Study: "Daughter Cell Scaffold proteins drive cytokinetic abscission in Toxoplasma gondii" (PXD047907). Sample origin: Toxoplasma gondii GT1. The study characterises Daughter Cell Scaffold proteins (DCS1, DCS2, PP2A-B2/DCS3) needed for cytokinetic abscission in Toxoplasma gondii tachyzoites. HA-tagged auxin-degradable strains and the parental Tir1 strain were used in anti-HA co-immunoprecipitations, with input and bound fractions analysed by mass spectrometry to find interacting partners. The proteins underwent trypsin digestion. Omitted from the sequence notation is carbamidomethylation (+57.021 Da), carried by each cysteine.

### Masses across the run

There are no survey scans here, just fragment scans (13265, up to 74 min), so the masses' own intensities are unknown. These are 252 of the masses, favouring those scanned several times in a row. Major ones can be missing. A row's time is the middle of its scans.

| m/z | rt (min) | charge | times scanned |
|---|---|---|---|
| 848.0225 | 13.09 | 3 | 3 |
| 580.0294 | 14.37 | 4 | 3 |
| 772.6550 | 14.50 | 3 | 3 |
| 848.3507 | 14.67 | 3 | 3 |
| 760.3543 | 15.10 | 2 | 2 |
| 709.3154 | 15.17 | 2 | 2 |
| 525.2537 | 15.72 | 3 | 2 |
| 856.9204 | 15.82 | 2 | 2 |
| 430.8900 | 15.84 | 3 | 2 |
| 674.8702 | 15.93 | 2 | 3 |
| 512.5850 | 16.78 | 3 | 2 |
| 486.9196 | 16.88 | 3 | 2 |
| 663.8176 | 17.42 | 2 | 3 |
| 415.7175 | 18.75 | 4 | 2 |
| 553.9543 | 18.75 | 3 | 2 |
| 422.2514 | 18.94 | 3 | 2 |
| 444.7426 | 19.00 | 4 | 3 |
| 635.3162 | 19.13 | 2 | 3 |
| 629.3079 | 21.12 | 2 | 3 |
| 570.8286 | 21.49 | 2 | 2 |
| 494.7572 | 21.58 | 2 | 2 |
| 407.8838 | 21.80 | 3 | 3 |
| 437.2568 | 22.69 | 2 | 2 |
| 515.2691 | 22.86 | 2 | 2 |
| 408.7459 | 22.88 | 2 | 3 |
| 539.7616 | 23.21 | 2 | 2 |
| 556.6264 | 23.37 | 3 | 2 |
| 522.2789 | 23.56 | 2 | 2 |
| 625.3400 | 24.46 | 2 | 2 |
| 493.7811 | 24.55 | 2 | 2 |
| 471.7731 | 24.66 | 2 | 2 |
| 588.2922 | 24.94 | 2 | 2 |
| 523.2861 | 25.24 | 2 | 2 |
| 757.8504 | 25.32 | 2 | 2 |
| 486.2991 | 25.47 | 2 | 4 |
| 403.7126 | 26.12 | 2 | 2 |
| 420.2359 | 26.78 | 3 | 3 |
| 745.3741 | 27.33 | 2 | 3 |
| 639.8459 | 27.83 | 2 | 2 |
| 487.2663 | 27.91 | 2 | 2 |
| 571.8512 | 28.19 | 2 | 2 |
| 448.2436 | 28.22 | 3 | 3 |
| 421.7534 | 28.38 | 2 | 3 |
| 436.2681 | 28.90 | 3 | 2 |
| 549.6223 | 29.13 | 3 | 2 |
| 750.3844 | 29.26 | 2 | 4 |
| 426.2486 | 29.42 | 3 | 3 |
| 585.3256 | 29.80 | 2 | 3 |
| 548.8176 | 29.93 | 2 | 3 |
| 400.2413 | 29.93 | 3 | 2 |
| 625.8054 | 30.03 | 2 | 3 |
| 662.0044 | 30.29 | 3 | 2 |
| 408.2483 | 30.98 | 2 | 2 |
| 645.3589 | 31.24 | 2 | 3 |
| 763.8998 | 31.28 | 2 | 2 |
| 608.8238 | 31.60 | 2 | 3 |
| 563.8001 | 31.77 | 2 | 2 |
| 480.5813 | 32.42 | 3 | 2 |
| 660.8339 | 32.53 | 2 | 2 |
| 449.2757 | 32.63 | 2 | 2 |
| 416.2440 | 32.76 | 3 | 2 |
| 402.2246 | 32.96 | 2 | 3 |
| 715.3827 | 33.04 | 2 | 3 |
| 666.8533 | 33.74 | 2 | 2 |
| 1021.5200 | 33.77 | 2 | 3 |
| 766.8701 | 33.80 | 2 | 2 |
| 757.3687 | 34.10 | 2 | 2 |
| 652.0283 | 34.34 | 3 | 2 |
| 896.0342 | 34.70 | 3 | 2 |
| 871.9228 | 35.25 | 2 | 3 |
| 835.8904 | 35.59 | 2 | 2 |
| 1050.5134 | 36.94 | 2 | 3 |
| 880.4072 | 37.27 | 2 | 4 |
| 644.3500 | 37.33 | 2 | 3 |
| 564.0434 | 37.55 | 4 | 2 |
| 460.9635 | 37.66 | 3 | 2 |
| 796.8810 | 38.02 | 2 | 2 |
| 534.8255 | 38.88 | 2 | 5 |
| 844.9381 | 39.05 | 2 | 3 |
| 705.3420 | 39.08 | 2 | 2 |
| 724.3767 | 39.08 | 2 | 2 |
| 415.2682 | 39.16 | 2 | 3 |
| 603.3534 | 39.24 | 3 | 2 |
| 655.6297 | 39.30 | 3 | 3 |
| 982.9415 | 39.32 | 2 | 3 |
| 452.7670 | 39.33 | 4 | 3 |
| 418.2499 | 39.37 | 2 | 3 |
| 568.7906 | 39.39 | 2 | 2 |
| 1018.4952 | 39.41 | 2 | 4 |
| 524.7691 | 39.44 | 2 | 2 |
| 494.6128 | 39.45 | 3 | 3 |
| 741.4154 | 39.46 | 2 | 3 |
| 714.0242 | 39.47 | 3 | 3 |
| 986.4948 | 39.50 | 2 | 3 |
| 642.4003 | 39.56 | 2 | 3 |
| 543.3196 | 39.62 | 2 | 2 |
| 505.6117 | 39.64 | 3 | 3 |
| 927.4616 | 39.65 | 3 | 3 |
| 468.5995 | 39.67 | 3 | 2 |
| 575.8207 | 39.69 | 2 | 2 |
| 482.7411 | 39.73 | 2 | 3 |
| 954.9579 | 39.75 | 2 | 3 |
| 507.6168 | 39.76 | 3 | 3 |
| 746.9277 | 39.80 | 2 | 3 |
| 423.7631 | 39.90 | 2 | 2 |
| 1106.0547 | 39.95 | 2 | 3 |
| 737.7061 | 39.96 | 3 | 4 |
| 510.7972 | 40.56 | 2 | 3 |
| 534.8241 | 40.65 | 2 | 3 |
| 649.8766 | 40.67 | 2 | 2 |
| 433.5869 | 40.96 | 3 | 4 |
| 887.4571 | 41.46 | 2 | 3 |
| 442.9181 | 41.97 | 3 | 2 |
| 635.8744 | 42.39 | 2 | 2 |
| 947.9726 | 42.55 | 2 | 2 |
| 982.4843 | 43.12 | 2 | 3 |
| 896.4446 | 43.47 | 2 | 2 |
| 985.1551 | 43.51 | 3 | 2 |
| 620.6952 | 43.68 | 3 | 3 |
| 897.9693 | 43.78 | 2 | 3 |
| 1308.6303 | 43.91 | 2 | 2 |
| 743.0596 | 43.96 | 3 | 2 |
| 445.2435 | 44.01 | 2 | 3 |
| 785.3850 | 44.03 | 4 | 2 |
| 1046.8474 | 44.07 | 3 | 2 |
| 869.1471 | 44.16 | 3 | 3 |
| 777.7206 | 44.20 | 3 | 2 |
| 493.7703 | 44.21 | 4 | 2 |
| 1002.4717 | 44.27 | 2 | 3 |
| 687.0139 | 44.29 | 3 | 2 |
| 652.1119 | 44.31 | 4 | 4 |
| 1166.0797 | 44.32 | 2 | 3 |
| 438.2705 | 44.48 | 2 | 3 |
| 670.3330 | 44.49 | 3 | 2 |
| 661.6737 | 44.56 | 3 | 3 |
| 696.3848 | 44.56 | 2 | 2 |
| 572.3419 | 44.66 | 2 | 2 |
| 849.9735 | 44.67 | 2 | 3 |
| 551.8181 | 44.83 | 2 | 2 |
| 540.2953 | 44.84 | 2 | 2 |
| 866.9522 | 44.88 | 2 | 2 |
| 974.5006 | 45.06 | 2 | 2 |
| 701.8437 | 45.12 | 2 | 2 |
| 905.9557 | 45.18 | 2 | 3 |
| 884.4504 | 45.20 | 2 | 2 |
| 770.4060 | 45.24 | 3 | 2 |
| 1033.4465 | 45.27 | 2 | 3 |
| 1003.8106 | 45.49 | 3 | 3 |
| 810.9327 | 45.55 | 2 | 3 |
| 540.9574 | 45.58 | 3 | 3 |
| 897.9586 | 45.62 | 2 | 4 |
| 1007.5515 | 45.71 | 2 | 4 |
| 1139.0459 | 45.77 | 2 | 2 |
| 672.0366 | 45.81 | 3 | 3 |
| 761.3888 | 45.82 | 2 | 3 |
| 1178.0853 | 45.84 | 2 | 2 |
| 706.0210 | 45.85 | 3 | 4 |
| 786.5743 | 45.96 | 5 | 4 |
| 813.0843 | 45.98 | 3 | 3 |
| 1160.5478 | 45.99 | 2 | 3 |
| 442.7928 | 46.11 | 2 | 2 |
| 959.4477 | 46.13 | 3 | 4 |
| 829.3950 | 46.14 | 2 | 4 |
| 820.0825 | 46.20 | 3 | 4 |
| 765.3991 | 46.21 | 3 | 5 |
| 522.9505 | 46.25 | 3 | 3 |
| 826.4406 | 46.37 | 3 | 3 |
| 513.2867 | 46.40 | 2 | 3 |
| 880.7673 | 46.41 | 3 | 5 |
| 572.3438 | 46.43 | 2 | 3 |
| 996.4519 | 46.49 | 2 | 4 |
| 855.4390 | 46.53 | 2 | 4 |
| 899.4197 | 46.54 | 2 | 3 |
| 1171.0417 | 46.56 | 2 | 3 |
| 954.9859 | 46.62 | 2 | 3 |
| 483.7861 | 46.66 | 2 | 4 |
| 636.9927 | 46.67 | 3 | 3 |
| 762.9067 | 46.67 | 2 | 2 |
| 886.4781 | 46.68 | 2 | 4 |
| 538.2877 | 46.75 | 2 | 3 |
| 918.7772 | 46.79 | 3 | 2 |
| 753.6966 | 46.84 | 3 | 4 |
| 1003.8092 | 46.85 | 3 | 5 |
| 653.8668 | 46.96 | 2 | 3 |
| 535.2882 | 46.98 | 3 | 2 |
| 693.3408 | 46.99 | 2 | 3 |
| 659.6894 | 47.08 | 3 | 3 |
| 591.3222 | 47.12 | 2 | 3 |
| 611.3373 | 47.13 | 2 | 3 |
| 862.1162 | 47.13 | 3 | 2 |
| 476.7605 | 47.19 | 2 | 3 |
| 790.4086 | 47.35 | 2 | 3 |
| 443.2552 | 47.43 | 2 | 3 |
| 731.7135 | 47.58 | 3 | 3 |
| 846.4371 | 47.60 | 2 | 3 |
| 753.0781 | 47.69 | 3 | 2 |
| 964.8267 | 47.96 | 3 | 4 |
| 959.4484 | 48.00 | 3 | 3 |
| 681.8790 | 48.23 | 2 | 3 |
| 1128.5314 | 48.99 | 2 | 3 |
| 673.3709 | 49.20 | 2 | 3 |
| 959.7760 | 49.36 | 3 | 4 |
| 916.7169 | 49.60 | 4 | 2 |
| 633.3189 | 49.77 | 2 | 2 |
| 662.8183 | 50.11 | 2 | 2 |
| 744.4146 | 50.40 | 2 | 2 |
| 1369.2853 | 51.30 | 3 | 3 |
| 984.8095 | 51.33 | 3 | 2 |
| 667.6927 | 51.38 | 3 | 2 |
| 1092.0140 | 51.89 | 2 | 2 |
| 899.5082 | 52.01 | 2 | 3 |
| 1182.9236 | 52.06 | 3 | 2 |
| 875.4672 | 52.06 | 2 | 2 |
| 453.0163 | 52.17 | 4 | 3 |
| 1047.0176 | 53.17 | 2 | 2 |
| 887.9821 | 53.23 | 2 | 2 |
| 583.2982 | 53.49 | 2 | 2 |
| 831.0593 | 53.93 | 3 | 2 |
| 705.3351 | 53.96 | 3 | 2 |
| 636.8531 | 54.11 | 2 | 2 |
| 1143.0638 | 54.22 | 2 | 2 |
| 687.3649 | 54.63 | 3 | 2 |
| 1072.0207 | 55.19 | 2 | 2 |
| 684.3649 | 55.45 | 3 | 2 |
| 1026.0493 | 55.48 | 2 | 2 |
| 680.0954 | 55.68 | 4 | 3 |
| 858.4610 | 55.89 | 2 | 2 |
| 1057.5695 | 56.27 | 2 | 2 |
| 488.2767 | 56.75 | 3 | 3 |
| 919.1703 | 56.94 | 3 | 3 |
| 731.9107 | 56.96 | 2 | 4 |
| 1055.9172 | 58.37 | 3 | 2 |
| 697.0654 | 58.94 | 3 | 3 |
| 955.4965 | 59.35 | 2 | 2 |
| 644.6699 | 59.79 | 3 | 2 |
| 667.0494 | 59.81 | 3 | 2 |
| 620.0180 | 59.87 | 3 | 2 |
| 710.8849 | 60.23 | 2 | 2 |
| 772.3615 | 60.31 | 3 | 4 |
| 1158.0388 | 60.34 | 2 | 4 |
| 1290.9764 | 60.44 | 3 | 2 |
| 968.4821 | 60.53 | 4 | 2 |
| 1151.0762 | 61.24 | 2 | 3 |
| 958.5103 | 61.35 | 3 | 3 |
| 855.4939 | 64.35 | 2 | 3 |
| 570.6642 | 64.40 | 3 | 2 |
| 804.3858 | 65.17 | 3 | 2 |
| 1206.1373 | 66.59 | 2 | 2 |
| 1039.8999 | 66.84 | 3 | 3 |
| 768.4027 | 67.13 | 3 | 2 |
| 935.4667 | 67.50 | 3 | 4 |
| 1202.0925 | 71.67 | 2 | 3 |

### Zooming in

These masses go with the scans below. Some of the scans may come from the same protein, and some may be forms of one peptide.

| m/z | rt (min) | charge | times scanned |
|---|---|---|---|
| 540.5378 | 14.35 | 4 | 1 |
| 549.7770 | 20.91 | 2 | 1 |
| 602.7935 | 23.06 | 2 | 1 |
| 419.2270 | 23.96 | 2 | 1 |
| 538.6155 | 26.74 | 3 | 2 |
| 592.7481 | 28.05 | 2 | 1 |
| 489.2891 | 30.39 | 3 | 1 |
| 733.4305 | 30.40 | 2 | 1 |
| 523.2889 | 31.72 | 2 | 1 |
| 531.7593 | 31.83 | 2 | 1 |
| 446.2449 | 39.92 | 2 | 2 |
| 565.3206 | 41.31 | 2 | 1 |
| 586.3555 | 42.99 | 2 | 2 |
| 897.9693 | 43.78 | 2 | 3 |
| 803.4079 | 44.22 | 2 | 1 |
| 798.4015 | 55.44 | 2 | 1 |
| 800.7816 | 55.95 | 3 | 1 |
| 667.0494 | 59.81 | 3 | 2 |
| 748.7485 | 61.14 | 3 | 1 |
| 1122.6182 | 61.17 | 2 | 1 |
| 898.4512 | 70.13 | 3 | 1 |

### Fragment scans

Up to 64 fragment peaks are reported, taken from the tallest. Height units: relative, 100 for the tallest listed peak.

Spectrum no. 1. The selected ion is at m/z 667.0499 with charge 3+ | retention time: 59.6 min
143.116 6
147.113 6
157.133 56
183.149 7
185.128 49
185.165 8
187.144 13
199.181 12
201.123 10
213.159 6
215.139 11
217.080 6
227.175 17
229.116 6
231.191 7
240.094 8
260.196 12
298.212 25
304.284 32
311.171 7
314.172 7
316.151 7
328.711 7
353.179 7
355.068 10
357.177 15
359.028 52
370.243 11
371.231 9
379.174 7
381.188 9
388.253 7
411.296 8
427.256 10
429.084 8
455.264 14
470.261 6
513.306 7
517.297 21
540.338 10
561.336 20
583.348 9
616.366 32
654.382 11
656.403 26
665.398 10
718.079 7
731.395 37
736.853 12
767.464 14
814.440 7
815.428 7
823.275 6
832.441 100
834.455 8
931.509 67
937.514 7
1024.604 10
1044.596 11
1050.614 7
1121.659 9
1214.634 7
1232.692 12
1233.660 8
Peaks accounted for: 147.113 y1 +K, 260.196 y2 +L, 388.253 y3 +Q, 517.297 y4 +E, 616.366 y5 +V, 731.395 y6 +D, 832.441 y7 +T, 931.509 y8 +V, 1044.596 y9 +L, 185.128 b2 +AI, 298.212 b3 +L, 411.296 b4 +L, 540.338 b5 +E, 767.464 b8 +AGV, 370.243 y3-H2O, 371.231 y3-NH3, 1050.614 b11-H2O, 157.133 a2, 185.165 internal LV-CO, 187.144 internal TL-CO, 199.181 internal IL-CO, 201.123 internal VT, 213.159 internal LV, 215.139 internal TL, 217.080 internal TD, 227.175 internal IL, 229.116 internal VE, 314.172 internal LEA, 316.151 internal VTD, 357.177 internal VEQ, 427.256 internal LLEA, 470.261 internal VEQL
Top hit: AILLEAGVSTLVTDVEQLK (very strong)
Protein: AMP-binding enzyme domain-containing protein (TGGT1_310080, S7USA9)

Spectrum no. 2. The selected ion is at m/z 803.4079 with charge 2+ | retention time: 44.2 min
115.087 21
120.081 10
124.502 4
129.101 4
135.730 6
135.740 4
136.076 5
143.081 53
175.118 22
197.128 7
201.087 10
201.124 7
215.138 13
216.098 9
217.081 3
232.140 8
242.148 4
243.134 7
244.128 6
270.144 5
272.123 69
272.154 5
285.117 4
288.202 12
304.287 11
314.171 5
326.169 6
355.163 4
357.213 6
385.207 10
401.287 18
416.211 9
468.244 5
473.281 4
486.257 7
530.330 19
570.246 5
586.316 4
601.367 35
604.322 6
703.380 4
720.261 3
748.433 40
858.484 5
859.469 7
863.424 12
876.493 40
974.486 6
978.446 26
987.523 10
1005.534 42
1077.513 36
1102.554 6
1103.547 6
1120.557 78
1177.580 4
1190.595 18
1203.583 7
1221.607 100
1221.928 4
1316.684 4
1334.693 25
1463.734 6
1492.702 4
Peaks accounted for: 175.118 y1 +R, 288.202 y2 +L, 401.287 y3 +L, 530.330 y4 +E, 601.367 y5 +A, 748.433 y6 +F, 876.493 y7 +Q, 1005.534 y8 +E, 1120.557 y9 +D, 1221.607 y10 +T, 1334.693 y11 +L, 1463.734 y12 +E, 143.081 b2 +AA, 272.123 b3 +E, 385.207 b4 +L, 486.257 b5 +T, 858.484 y7-H2O, 859.469 y7-NH3, 987.523 y8-H2O, 1102.554 y9-H2O, 1316.684 y11-H2O, 468.244 b5-H2O, 115.087 a2, 244.128 a3, 357.213 a4, 197.128 internal LT-H2O, 201.087 internal AE, 215.138 internal LT, 217.081 internal TD, 243.134 internal EL, 314.171 internal AEL, 120.081 immonium F
Top hit: AAELTDEQFAELLR (very strong)
Protein: AMP-binding enzyme domain-containing protein (TGGT1_310080, S7USA9)

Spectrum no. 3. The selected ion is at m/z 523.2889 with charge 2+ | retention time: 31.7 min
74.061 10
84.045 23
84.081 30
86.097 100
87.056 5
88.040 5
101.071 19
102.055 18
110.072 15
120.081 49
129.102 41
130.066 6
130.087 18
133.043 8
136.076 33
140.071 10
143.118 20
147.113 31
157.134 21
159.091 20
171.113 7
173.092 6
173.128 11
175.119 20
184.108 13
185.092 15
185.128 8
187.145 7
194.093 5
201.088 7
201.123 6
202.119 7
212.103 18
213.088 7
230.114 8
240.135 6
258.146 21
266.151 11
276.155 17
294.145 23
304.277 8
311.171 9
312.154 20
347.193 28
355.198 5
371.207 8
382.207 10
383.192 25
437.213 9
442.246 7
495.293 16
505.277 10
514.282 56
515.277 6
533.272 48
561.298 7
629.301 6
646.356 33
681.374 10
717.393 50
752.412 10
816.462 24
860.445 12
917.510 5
Peaks accounted for: 147.113 y1 +K, 276.155 y2 +E, 347.193 y3 +A, 533.272 y4 +W, 646.356 y5 +L, 717.393 y6 +A, 816.462 y7 +V, 917.510 y8 +T, 230.114 b2 +QT, 129.102 y1-H2O, 130.087 y1-NH3, 258.146 y2-H2O, 212.103 b2-H2O, 213.088 b2-NH3, 311.171 b3-H2O, 312.154 b3-NH3, 382.207 b4-H2O, 383.192 b4-NH3, 495.293 b5-H2O, 681.374 b6-H2O, 752.412 b7-H2O, 101.071 a1, 202.119 a2, 514.282 parent-H2O^2, 143.118 internal VA-CO, 157.134 internal AL-CO, 171.113 internal VA, 173.092 internal AE-CO, 173.128 internal TV-CO, 185.128 internal AL, 201.088 internal AE, 201.123 internal TV, 371.207 internal ALW, 442.246 internal ALWA, 74.061 immonium T, 84.045 immonium E-H2O, 84.081 immonium K-NH3, 86.097 immonium L/I, 102.055 immonium E, 159.091 immonium W
Top hit: QTVALWAEK (very strong)
Protein: AMP-binding enzyme domain-containing protein (TGGT1_310080, S7USA9)

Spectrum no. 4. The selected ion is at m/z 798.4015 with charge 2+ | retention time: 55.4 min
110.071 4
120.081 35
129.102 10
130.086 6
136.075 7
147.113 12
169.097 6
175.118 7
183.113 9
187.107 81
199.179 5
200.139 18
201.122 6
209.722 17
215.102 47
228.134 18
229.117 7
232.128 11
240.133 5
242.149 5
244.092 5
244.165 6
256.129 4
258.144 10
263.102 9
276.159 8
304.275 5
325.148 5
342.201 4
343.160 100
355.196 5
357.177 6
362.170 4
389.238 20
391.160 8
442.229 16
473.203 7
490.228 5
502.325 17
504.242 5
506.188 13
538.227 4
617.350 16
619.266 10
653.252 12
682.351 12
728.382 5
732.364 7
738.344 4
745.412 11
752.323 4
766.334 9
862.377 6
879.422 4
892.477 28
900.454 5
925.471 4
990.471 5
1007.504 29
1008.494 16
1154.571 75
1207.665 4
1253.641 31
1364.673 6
Peaks accounted for: 147.113 y1 +K, 389.238 y3 +LE, 502.325 y4 +I, 617.350 y5 +D, 745.412 y6 +Q, 892.477 y7 +F, 1007.504 y8 +D, 1154.571 y9 +F, 1253.641 y10 +V, 215.102 b2 +DV, 343.160 b3 +Q, 442.229 b4 +V, 129.102 y1-H2O, 130.086 y1-NH3, 258.144 y2-H2O, 728.382 y6-NH3, 990.471 y8-NH3, 1364.673 y11-NH3, 682.351 y11-H2O^2, 325.148 b3-H2O, 187.107 a2, 200.139 internal VQ-CO, 201.122 internal DI-CO, 228.134 internal VQ, 229.117 internal DI, 244.092 internal QD, 263.102 internal FD, 342.201 internal DIL, 357.177 internal QDI, 362.170 internal VFD, 391.160 internal DFQ, 490.228 internal QVFD, 504.242 internal FQDI, 506.188 internal DFQD, 538.227 internal FDFQ, 120.081 immonium F
Top hit: DVQVFDFQDILEK (very strong)
Protein: AMP-binding enzyme domain-containing protein (TGGT1_310080, S7USA9)

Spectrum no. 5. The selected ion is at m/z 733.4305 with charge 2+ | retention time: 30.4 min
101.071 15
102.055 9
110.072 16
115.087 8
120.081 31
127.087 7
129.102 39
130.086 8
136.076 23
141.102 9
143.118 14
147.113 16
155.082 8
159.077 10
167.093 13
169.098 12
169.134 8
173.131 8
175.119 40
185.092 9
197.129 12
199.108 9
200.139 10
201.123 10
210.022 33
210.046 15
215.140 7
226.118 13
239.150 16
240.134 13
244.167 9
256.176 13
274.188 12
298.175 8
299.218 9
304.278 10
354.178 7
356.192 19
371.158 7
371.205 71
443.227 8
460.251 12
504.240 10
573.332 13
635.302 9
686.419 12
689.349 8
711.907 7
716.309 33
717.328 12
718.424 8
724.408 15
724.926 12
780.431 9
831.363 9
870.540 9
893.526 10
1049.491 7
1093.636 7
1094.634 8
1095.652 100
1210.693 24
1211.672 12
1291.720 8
Peaks accounted for: 175.119 y1 +R, 460.251 y4 +SPT, 573.332 y5 +L, 686.419 y6 +I, 870.540 y8 +AL, 1095.652 y10 +PQ, 1210.693 y11 +D, 256.176 b2 +VR, 371.205 b3 +D, 780.431 b7, 893.526 b8 +I, 1093.636 b10 +LS, 1291.720 b12 +PT, 356.192 y3-NH3, 443.227 y4-NH3, 239.150 b2-NH3, 354.178 b3-NH3, 724.926 parent-NH3^2, 185.092 internal SP, 199.108 internal PT, 201.123 internal LS, 226.118 internal PQ, 298.175 internal LSP, 101.071 immonium Q, 1094.634 b10 M+1
Top hit: VRDPQALILSPTR (very strong)
Protein: RNA helicase (TGGT1_256770, A0A125YSV5)

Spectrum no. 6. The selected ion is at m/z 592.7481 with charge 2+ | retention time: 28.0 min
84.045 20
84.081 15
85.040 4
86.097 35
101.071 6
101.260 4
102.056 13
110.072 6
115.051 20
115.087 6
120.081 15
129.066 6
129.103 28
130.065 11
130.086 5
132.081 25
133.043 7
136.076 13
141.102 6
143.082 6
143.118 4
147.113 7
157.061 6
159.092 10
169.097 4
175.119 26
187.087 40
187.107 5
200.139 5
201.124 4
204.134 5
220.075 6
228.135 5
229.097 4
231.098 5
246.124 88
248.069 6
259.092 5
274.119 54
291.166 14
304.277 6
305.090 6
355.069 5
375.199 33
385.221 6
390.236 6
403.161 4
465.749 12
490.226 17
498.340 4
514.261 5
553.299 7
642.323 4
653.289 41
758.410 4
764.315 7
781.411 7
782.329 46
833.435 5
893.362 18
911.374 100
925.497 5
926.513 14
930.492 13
Peaks accounted for: 175.119 y1 +R, 375.199 y3 +AE, 490.226 y4 +D, 653.289 y5 +Y, 782.329 y6 +E, 911.374 y7 +E, 274.119 b2 +SW, 403.161 b3 +E, 764.315 y6-H2O, 893.362 y7-H2O, 246.124 a2, 231.098 internal EE-CO, 259.092 internal EE, 84.045 immonium E-H2O, 102.056 immonium E, 136.076 immonium Y, 159.092 immonium W
Top hit: SWEEYDAER (very strong)
Protein: AMP-binding enzyme domain-containing protein (TGGT1_310080, S7USA9)

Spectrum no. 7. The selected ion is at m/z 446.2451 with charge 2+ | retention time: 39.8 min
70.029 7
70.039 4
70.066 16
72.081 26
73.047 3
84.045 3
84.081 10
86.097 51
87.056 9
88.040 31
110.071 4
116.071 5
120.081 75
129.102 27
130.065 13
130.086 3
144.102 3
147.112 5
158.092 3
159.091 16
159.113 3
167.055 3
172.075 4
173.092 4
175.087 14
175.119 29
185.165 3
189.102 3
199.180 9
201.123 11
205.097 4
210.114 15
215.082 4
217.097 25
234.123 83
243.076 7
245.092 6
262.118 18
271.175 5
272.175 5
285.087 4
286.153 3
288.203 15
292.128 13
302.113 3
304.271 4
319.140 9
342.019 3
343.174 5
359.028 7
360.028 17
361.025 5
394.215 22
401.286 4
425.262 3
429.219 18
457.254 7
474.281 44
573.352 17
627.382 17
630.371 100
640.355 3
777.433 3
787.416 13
Peaks accounted for: 175.119 y1 +R, 288.203 y2 +L, 474.281 y3 +W, 573.352 y4 +V, 630.371 y5 +G, 777.433 y6 +F, 262.118 b2 +NF, 319.140 b3 +G, 158.092 y1-NH3, 271.175 y2-NH3, 457.254 y3-NH3, 245.092 b2-NH3, 302.113 b3-NH3, 87.056 a1, 234.123 a2, 205.097 internal FG, 286.153 internal VW, 343.174 internal GVW, 72.081 immonium V, 86.097 immonium L/I, 120.081 immonium F, 159.091 immonium W
Top hit: NFGVWLR (very strong)
Protein: 60S ribosomal protein L18a (TGGT1_262670, A0A125YSP4)

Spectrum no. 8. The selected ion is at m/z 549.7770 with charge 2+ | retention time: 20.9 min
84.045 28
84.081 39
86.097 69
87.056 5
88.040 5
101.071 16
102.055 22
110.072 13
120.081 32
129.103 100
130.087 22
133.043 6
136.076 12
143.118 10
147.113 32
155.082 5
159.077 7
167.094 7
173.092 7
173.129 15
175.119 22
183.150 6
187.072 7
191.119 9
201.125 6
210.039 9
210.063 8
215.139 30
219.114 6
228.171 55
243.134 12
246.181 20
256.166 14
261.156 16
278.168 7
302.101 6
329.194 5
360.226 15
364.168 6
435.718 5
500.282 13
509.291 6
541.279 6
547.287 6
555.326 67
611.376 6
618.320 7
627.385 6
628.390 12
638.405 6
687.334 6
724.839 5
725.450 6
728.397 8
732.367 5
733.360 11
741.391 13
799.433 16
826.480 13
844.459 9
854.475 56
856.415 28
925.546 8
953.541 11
Peaks accounted for: 175.119 y1 +R, 555.326 y5, 278.168 y5^2, 741.391 y7 +GE, 856.415 y8 +D, 243.134 b2 +LE, 215.139 a2, 302.101 internal EDG, 84.045 immonium E-H2O, 86.097 immonium L/I, 88.040 immonium D, 102.055 immonium E
Top hit: LEDGEPPVSR (strong)
Protein: FHA domain-containing protein (TGGT1_202840, S7UVL8)

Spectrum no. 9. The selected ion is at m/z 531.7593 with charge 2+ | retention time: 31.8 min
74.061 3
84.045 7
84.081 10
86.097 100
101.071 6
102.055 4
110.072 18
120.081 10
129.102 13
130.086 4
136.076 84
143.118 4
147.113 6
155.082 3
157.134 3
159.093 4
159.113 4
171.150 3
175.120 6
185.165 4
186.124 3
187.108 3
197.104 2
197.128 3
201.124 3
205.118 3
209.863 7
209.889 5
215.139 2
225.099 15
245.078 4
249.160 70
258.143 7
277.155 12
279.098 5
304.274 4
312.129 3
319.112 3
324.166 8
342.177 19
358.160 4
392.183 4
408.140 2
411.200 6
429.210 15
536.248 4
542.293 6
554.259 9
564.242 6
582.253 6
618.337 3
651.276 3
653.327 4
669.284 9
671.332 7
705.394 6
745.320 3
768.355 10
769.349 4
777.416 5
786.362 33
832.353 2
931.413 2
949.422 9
Peaks accounted for: 205.118 y2 +SV, 342.177 y3 +H, 429.210 y4 +S, 542.293 y5 +L, 671.332 y6 +E, 786.362 y7 +D, 949.422 y8 +Y, 277.155 b2 +LY, 392.183 b3 +D, 187.108 y2-H2O, 324.166 y3-H2O, 411.200 y4-H2O, 653.327 y6-H2O, 768.355 y7-H2O, 931.413 y8-H2O, 249.160 a2, 197.104 internal SH-CO, 201.124 internal LS, 225.099 internal SH, 245.078 internal DE, 279.098 internal YD, 312.129 internal SHS, 358.160 internal DEL, 408.140 internal YDE, 84.045 immonium E-H2O, 86.097 immonium L/I, 102.055 immonium E, 110.072 immonium H, 136.076 immonium Y
Top hit: LYDELSHSV (very strong)
Protein: AMP-binding enzyme domain-containing protein (TGGT1_310080, S7USA9)

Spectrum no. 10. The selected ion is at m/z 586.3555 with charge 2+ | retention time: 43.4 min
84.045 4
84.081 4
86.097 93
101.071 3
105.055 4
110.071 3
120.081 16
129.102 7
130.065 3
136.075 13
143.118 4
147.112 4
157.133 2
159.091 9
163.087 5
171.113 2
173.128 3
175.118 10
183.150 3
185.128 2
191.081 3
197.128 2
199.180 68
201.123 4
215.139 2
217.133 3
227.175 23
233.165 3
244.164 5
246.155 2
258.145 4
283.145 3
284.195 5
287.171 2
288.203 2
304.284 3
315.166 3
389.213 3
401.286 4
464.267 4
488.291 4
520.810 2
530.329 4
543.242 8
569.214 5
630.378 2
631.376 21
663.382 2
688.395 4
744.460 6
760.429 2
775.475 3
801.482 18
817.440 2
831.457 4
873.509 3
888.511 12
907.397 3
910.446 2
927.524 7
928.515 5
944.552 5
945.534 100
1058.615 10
Peaks accounted for: 175.118 y1 +R, 288.203 y2 +L, 401.286 y3 +L, 530.329 y4 +E, 631.376 y5 +T, 744.460 y6 +L, 801.482 y7 +G, 888.511 y8 +S, 945.534 y9 +G, 1058.615 y10 +L, 227.175 b2 +LL, 284.195 b3 +G, 927.524 y9-H2O, 928.515 y9-NH3, 464.267 y9-H2O^2, 520.810 y10-H2O^2, 199.180 a2, 143.118 internal LG-CO, 171.113 internal LG, 197.128 internal LT-H2O, 215.139 internal LT, 258.145 internal LGS, 315.166 internal LGSG, 84.045 immonium E-H2O, 86.097 immonium L/I
Top hit: LLGSGLTELLR (very strong)
Protein: AMP-binding enzyme domain-containing protein (TGGT1_310080, S7USA9)

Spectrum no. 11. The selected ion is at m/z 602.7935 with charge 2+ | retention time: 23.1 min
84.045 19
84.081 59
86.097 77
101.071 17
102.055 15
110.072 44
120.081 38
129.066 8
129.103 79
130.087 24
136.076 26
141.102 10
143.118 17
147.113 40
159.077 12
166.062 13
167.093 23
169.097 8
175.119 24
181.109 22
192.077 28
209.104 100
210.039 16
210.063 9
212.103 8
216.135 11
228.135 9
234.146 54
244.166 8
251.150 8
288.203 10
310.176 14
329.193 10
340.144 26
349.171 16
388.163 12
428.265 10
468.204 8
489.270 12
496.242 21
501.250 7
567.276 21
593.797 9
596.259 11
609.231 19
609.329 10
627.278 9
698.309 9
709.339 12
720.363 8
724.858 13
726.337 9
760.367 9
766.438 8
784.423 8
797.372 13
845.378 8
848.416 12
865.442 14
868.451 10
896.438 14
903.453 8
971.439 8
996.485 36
Peaks accounted for: 147.113 y1 +K, 234.146 y2 +S, 349.171 y3 +D, 496.242 y4 +F, 609.329 y5 +L, 865.442 y7 +QQ, 996.485 y8 +M, 567.276 y9^2 +H, 209.104 b2 +AH, 340.144 b3 +M, 468.204 b4 +Q, 596.259 b5 +Q, 709.339 b6 +L, 971.439 b8 +FD, 129.103 y1-H2O, 130.087 y1-NH3, 216.135 y2-H2O, 720.363 y6-NH3, 848.416 y7-NH3, 181.109 a2, 388.163 internal MQQ, 501.250 internal MQQL, 84.045 immonium Q-NH3, 84.081 immonium K-NH3, 86.097 immonium L/I, 101.071 immonium Q, 110.072 immonium H, 120.081 immonium F
Top hit: AHMQQLFDSK (very strong)
Protein: 60S ribosomal protein L18a (TGGT1_262670, A0A125YSP4)

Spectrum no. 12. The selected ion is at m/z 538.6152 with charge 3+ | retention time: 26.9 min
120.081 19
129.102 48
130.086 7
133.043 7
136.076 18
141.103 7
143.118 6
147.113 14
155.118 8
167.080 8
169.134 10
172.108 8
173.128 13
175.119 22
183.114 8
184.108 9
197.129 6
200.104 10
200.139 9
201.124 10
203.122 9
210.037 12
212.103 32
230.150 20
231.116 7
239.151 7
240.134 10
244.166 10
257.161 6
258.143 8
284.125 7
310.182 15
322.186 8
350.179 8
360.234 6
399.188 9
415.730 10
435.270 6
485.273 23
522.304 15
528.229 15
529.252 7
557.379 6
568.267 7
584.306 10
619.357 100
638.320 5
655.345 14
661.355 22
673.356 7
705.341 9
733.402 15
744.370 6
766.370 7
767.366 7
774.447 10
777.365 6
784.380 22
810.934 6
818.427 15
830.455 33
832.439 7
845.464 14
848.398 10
Peaks accounted for: 175.119 y1 +R, 322.186 y2 +F, 435.270 y3 +L, 522.304 y4 +S, 619.357 y5 +P, 310.182 y5^2, 733.402 y6 +N, 830.455 y7 +P, 415.730 y7^2, 257.161 b2 +KQ, 584.306 b5 +PTE, 655.345 b6 +A, 784.380 b7 +E, 239.151 b2-H2O, 240.134 b2-NH3, 120.081 b2-H2O^2, 638.320 b6-NH3, 766.370 b7-H2O, 767.366 b7-NH3, 399.188 internal PTEA, 528.229 internal PTEAE
Top hit: KQPTEAEPNPSLFR (very strong)
Protein: 60S ribosomal protein L18a (TGGT1_262670, A0A125YSP4)

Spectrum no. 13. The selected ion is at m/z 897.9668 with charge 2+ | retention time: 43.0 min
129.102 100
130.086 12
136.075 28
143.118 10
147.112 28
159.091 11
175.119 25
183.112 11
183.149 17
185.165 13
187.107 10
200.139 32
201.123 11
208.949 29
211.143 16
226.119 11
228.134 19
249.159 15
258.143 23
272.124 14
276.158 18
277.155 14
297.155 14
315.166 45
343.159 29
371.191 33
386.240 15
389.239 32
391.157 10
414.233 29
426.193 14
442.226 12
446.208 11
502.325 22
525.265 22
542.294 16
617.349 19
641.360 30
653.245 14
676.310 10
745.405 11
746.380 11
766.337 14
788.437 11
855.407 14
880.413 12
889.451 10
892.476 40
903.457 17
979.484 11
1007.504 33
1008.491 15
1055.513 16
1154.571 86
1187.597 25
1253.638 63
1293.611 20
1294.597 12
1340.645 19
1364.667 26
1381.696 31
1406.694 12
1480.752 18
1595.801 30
Compared with scan 4, the neutral mass is about 199.13 Da heavier. Recurring here: that scan's y3, y4, y5, y6, y7, y8, y9 and y10. Shifted by that mass: scan 4's b2 to 414.233 (b4 here), b3 to 542.294 (b5 here), b4 to 641.360 (b6 here).
Peaks accounted for: 147.112 y1 +K, 276.158 y2 +E, 389.239 y3 +L, 502.325 y4 +I, 617.349 y5 +D, 745.405 y6 +Q, 892.476 y7 +F, 1007.504 y8 +D, 1154.571 y9 +F, 1253.638 y10 +V, 1381.696 y11 +Q, 1480.752 y12 +V, 1595.801 y13 +D, 200.139 b2 +AK, 315.166 b3 +D, 414.233 b4 +V, 542.294 b5 +Q, 641.360 b6 +V, 903.457 b8 +FD, 1293.611 b11 +FQD, 1406.694 b12 +I, 129.102 y1-H2O, 130.086 y1-NH3, 258.143 y2-H2O, 1364.667 y11-NH3, 183.112 b2-NH3, 297.155 b3-H2O, 525.265 b5-NH3, 386.240 a4, 889.451 parent-NH3^2, 228.134 internal VQ, 343.159 internal DVQ, 391.157 internal DFQ, 442.226 internal DVQV
Top hit: AKDVQVFDFQDILEK (very strong)
Protein: AMP-binding enzyme domain-containing protein (TGGT1_310080, S7USA9)

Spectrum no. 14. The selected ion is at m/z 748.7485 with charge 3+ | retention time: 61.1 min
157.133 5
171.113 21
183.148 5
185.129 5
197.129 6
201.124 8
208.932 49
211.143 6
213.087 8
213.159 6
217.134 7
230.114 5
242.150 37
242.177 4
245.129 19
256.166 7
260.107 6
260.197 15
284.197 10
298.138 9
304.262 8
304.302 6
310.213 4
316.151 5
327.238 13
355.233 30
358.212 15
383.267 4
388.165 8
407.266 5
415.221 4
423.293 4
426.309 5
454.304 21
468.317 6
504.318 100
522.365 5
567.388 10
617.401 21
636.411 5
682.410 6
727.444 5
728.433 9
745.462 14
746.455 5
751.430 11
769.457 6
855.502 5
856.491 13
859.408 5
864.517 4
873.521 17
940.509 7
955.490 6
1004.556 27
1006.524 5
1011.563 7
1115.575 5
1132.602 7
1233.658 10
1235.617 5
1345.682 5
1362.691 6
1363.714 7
Peaks accounted for: 260.197 y2 +LK, 407.266 y3 +F, 504.318 y4 +P, 617.401 y5 +L, 745.462 y6 +Q, 873.521 y7 +Q, 1004.556 y8 +M, 1132.602 y9 +Q, 1233.658 y10 +T, 1362.691 y11 +E, 171.113 b2 +VA, 242.150 b3 +A, 355.233 b4 +L, 454.304 b5 +V, 567.388 b6 +L, 682.410 b7 +D, 769.457 b8 +S, 1011.563 b10 +IE, 728.433 y6-NH3, 856.491 y7-NH3, 1115.575 y9-NH3, 1345.682 y11-NH3, 751.430 b8-H2O, 864.517 b9-H2O, 327.238 a4, 426.309 a5, 157.133 internal AL-CO, 183.148 internal LP-CO, 185.129 internal AL, 201.124 internal SI, 211.143 internal LP, 213.159 internal LV, 217.134 internal PF-CO, 230.114 internal TQ, 245.129 internal PF, 256.166 internal AAL, 260.107 internal QM, 284.197 internal ALV, 298.138 internal LDS-H2O, 316.151 internal LDS, 358.212 internal LPF, 388.165 internal QMQ, 415.221 internal VLDS
Top hit: VAALVLDSIETQMQQLPFLK (very strong)
Protein: AMP-binding enzyme domain-containing protein (TGGT1_310080, S7USA9)

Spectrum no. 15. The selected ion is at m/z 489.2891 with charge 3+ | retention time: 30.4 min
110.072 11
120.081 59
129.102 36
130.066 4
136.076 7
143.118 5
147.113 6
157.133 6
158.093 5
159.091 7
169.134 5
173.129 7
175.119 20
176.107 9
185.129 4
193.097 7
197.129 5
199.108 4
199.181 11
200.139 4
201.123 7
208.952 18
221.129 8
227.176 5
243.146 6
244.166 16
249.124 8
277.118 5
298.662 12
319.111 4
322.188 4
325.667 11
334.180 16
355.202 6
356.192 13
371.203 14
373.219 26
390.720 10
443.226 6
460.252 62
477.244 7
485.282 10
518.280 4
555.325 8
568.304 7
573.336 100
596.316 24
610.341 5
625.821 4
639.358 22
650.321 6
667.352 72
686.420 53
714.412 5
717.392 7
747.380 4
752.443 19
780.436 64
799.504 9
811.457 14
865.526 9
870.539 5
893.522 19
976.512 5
Same neutral mass as scan 5, in a different charge state and at about the same time. Shared peaks include scan 5's b3, b7, b8, y1, y4, y5, y6 and y8.
Peaks accounted for: 175.119 y1 +R, 373.219 y3 +PT, 460.252 y4 +S, 573.336 y5 +L, 686.420 y6 +I, 799.504 y7 +L, 870.539 y8 +A, 371.203 b3 +VRD, 596.316 b5 +PQ, 298.662 b5^2, 667.352 b6 +A, 334.180 b6^2, 780.436 b7 +L, 390.720 b7^2, 893.522 b8 +I, 158.093 y1-NH3, 356.192 y3-NH3, 443.226 y4-NH3, 555.325 y5-H2O, 120.081 b2-NH3^2, 650.321 b6-NH3, 325.667 b6-NH3^2, 639.358 a6, 752.443 a7, 865.526 a8, 157.133 internal AL-CO, 173.129 internal LS-CO, 185.129 internal AL, 199.108 internal PT, 199.181 internal LI-CO, 201.123 internal LS, 227.176 internal LI
Top hit: VRDPQALILSPTR (very strong)
Protein: RNA helicase (TGGT1_256770, A0A125YSV5)

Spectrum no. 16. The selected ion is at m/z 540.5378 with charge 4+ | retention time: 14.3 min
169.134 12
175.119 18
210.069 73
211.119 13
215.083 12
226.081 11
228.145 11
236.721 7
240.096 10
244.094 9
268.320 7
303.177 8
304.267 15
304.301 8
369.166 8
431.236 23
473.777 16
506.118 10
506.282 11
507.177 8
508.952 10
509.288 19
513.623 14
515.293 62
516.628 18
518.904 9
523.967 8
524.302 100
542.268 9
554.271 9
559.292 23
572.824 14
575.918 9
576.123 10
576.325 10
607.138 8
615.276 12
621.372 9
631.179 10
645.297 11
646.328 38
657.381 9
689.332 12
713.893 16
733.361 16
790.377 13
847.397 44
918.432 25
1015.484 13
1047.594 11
Peaks accounted for: 175.119 y1 +R, 303.177 y2 +Q, 431.236 y3 +Q, 559.292 y4 +Q, 646.328 y5 +S, 733.361 y6 +S, 790.377 y7 +G, 847.397 y8 +G, 918.432 y9 +A, 1015.484 y10 +P, 228.145 b2 +AR, 621.372 b6, 473.777 b9^2 +PVE, 1047.594 b10 +T, 524.302 b10^2, 572.824 b11^2 +P, 713.893 b15^2, 542.268 y4-NH3, 211.119 b2-NH3, 515.293 b10-H2O^2
Top hit: ARPKPAPVETPPAGGSSQQQR (very strong)
Protein: WD-40 repeat protein (TGGT1_234610, S7WBJ5)

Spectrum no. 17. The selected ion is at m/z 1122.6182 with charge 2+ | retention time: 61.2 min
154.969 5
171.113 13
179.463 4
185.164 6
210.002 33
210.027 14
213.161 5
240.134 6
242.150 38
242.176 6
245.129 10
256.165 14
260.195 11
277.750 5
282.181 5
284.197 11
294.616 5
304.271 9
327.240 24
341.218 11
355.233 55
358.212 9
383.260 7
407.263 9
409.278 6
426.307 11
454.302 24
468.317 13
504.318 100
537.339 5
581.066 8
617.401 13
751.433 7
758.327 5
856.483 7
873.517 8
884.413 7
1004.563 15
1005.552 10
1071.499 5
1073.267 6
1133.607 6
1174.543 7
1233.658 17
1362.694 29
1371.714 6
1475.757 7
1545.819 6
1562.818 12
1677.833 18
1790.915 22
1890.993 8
The same neutral mass as scan 14, at another charge and at about the same time. Shared peaks include that scan's y2, y3, y4, y5, y7, y8, y10 and y11.
Peaks accounted for: 260.195 y2 +LK, 407.263 y3 +F, 504.318 y4 +P, 617.401 y5 +L, 873.517 y7 +QQ, 1004.563 y8 +M, 1233.658 y10 +TQ, 1362.694 y11 +E, 1562.818 y13 +SI, 1677.833 y14 +D, 1790.915 y15 +L, 171.113 b2 +VA, 242.150 b3 +A, 355.233 b4 +L, 454.302 b5 +V, 1371.714 b13, 856.483 y7-NH3, 751.433 b8-H2O, 327.240 a4, 426.307 a5, 185.164 internal LV-CO, 213.161 internal LV, 245.129 internal PF, 256.165 internal AAL, 284.197 internal ALV, 358.212 internal LPF
Top hit: VAALVLDSIETQMQQLPFLK (very strong)
Protein: AMP-binding enzyme domain-containing protein (TGGT1_310080, S7USA9)

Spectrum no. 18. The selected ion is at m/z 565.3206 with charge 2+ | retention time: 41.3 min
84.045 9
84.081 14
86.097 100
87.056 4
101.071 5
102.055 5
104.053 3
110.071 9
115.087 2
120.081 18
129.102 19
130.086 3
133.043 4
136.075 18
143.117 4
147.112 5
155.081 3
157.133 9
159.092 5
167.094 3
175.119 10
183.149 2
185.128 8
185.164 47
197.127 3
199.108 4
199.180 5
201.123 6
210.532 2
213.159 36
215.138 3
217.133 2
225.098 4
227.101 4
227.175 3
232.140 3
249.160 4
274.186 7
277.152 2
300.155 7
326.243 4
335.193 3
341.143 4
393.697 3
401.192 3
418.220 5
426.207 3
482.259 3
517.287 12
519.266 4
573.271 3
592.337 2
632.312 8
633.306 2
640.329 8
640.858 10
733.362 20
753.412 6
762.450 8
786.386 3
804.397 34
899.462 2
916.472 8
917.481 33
Peaks accounted for: 175.119 y1 +R, 232.140 y2 +G, 418.220 y3 +W, 517.287 y4 +V, 632.312 y5 +D, 733.362 y6 +T, 804.397 y7 +A, 917.481 y8 +I, 213.159 b2 +VL, 326.243 b3 +I, 401.192 y3-NH3, 786.386 y7-H2O, 393.697 y7-H2O^2, 185.164 a2, 157.133 internal IA-CO, 185.128 internal IA, 199.180 internal LI-CO, 227.175 internal LI, 86.097 immonium L/I, 159.092 immonium W
Top hit: VLIATDVWGR (very strong)
Protein: RNA helicase (TGGT1_256770, A0A125YSV5)

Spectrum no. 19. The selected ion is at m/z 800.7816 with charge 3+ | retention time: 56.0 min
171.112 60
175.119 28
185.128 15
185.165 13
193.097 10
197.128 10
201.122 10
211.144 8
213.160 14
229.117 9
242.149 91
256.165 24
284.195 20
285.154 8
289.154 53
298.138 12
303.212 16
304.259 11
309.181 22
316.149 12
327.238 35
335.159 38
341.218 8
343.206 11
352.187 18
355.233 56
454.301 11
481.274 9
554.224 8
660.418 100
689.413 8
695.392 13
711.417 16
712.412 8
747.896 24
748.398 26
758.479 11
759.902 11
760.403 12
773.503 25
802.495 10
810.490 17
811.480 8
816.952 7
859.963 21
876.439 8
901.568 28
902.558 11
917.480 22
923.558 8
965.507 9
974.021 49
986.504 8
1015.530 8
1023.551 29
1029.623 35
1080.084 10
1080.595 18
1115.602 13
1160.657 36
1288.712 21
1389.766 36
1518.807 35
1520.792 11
Against scan 14, the neutral mass is about 156.10 Da heavier. Recurring here: scan 14's b2, b3, b4 and b5. Moved by the same mass: scan 14's y4 to 660.418 (y5 here), y5 to 773.503 (y6 here), y6 to 901.568 (y7 here), y7 to 1029.623 (y8 here), y8 to 1160.657 (y9 here).
Peaks accounted for: 175.119 y1 +R, 303.212 y2 +K, 660.418 y5 +PFL, 773.503 y6 +L, 901.568 y7 +Q, 1029.623 y8 +Q, 1160.657 y9 +M, 1288.712 y10 +Q, 1389.766 y11 +T, 695.392 y11^2, 1518.807 y12 +E, 759.902 y12^2, 859.963 y14^2 +SI, 917.480 y15^2 +D, 974.021 y16^2 +L, 1023.551 y17^2 +V, 1080.084 y18^2 +L, 1115.602 y19^2 +A, 171.112 b2 +VA, 242.149 b3 +A, 355.233 b4 +L, 454.301 b5 +V, 965.507 y16-NH3^2, 327.238 a4, 185.128 internal AL, 185.165 internal LV-CO, 201.122 internal SI, 211.144 internal LP, 213.160 internal LV, 229.117 internal LD, 256.165 internal AAL, 284.195 internal ALV, 298.138 internal LDS-H2O, 316.149 internal LDS, 760.403 y12^2 M+1
Top hit: VAALVLDSIETQMQQLPFLKR (very strong)
Protein: AMP-binding enzyme domain-containing protein (TGGT1_310080, S7USA9)

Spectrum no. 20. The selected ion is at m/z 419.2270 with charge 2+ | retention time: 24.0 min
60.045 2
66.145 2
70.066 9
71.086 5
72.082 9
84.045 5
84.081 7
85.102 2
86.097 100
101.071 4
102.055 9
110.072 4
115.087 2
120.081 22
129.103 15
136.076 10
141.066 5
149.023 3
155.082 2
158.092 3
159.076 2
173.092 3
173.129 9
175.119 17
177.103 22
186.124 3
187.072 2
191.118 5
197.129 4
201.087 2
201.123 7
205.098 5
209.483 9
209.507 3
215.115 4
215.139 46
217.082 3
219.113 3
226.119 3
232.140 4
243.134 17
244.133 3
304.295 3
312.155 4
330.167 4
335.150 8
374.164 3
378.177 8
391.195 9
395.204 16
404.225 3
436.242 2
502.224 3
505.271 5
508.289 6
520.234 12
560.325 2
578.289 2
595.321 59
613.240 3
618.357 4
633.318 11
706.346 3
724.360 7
Peaks accounted for: 175.119 y1 +R, 232.140 y2 +G, 395.204 y3 +Y, 508.289 y4 +I, 595.321 y5 +S, 724.360 y6 +E, 243.134 b2 +LE, 330.167 b3 +S, 158.092 y1-NH3, 215.115 y2-NH3, 378.177 y3-NH3, 578.289 y5-NH3, 706.346 y6-H2O, 312.155 b3-H2O, 215.139 a2, 173.129 internal SI-CO, 201.123 internal SI, 217.082 internal ES, 60.045 immonium S, 84.045 immonium E-H2O, 86.097 immonium L/I, 102.055 immonium E, 136.076 immonium Y
Top hit: LESIYGR (very strong)
Protein: AMP-binding enzyme domain-containing protein (TGGT1_310080, S7USA9)

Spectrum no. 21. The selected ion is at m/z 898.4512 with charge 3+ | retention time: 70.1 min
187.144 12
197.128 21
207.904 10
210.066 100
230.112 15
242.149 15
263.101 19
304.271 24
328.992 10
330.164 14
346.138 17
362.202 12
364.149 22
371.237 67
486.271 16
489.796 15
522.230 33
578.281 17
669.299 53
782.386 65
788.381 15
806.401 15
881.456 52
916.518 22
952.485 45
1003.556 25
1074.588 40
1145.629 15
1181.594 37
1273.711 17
Peaks accounted for: 362.202 y3 +NTK, 522.230 y4 +C, 669.299 y5 +F, 782.386 y6 +I, 881.456 y7 +V, 952.485 y8 +A, 1181.594 y10 +TQ, 263.101 b2 +FD, 364.149 b3 +T, 578.281 b5 +LT, 806.401 b7 +DL, 346.138 b3-H2O, 788.381 b7-H2O, 230.112 internal TQ, 330.164 internal DTL
Top hit: FDTLTDLYDTLTITQAVIFCNTK (very strong)
Protein: RNA helicase (TGGT1_256770, A0A125YSV5)

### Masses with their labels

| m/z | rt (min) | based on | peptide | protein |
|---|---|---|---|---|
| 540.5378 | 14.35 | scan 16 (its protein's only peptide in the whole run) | ARPKPAPVETPPAGGSSQQQR | WD-40 repeat protein (S7WBJ5) (rests on one peptide) |
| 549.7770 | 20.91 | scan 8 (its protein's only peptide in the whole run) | LEDGEPPVSR | FHA domain-containing protein (S7UVL8) (rests on one peptide) |
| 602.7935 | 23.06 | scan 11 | AHMQQLFDSK | 60S ribosomal protein L18a (A0A125YSP4) |
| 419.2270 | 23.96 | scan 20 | LESIYGR | AMP-binding enzyme domain-containing protein (S7USA9) |
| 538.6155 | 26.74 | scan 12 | KQPTEAEPNPSLFR | 60S ribosomal protein L18a (A0A125YSP4) |
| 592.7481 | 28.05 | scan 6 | SWEEYDAER | AMP-binding enzyme domain-containing protein (S7USA9) |
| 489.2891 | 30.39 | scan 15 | VRDPQALILSPTR | RNA helicase (A0A125YSV5) |
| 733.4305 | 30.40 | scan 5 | VRDPQALILSPTR | RNA helicase (A0A125YSV5) |
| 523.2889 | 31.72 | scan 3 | QTVALWAEK | AMP-binding enzyme domain-containing protein (S7USA9) |
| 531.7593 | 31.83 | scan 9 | LYDELSHSV | AMP-binding enzyme domain-containing protein (S7USA9) |
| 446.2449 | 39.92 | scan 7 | NFGVWLR | 60S ribosomal protein L18a (A0A125YSP4) |
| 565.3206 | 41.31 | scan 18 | VLIATDVWGR | RNA helicase (A0A125YSV5) |
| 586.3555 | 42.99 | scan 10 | LLGSGLTELLR | AMP-binding enzyme domain-containing protein (S7USA9) |
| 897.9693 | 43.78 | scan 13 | AKDVQVFDFQDILEK | AMP-binding enzyme domain-containing protein (S7USA9) |
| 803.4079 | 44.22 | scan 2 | AAELTDEQFAELLR | AMP-binding enzyme domain-containing protein (S7USA9) |
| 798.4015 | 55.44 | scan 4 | DVQVFDFQDILEK | AMP-binding enzyme domain-containing protein (S7USA9) |
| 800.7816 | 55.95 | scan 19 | VAALVLDSIETQMQQLPFLKR | AMP-binding enzyme domain-containing protein (S7USA9) |
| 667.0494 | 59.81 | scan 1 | AILLEAGVSTLVTDVEQLK | AMP-binding enzyme domain-containing protein (S7USA9) |
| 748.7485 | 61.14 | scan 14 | VAALVLDSIETQMQQLPFLK | AMP-binding enzyme domain-containing protein (S7USA9) |
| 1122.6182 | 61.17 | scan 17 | VAALVLDSIETQMQQLPFLK | AMP-binding enzyme domain-containing protein (S7USA9) |
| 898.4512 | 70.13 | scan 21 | FDTLTDLYDTLTITQAVIFCNTK | RNA helicase (A0A125YSV5) |

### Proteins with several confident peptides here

- Scans 1, 2, 3, 4, 6, 9, 10, 13, 14, 17, 19 and 20: 11 peptides of AMP-binding enzyme domain-containing protein (TGGT1_310080, S7USA9). These scans cover residues 117-127, 188-206, 253-267, 383-403, 557-565, 654-660, 687-695, 702-715 and 781-789 of its 789 residues.
- Scans 5, 15, 18 and 21: 3 peptides of RNA helicase (TGGT1_256770, A0A125YSV5). These scans cover residues 88-100, 249-271 and 314-323 of its 395 residues.
- Scans 7, 11 and 12: 3 peptides of 60S ribosomal protein L18a (TGGT1_262670, A0A125YSP4). These scans cover residues 20-33, 81-87 and 144-153 of its 183 residues.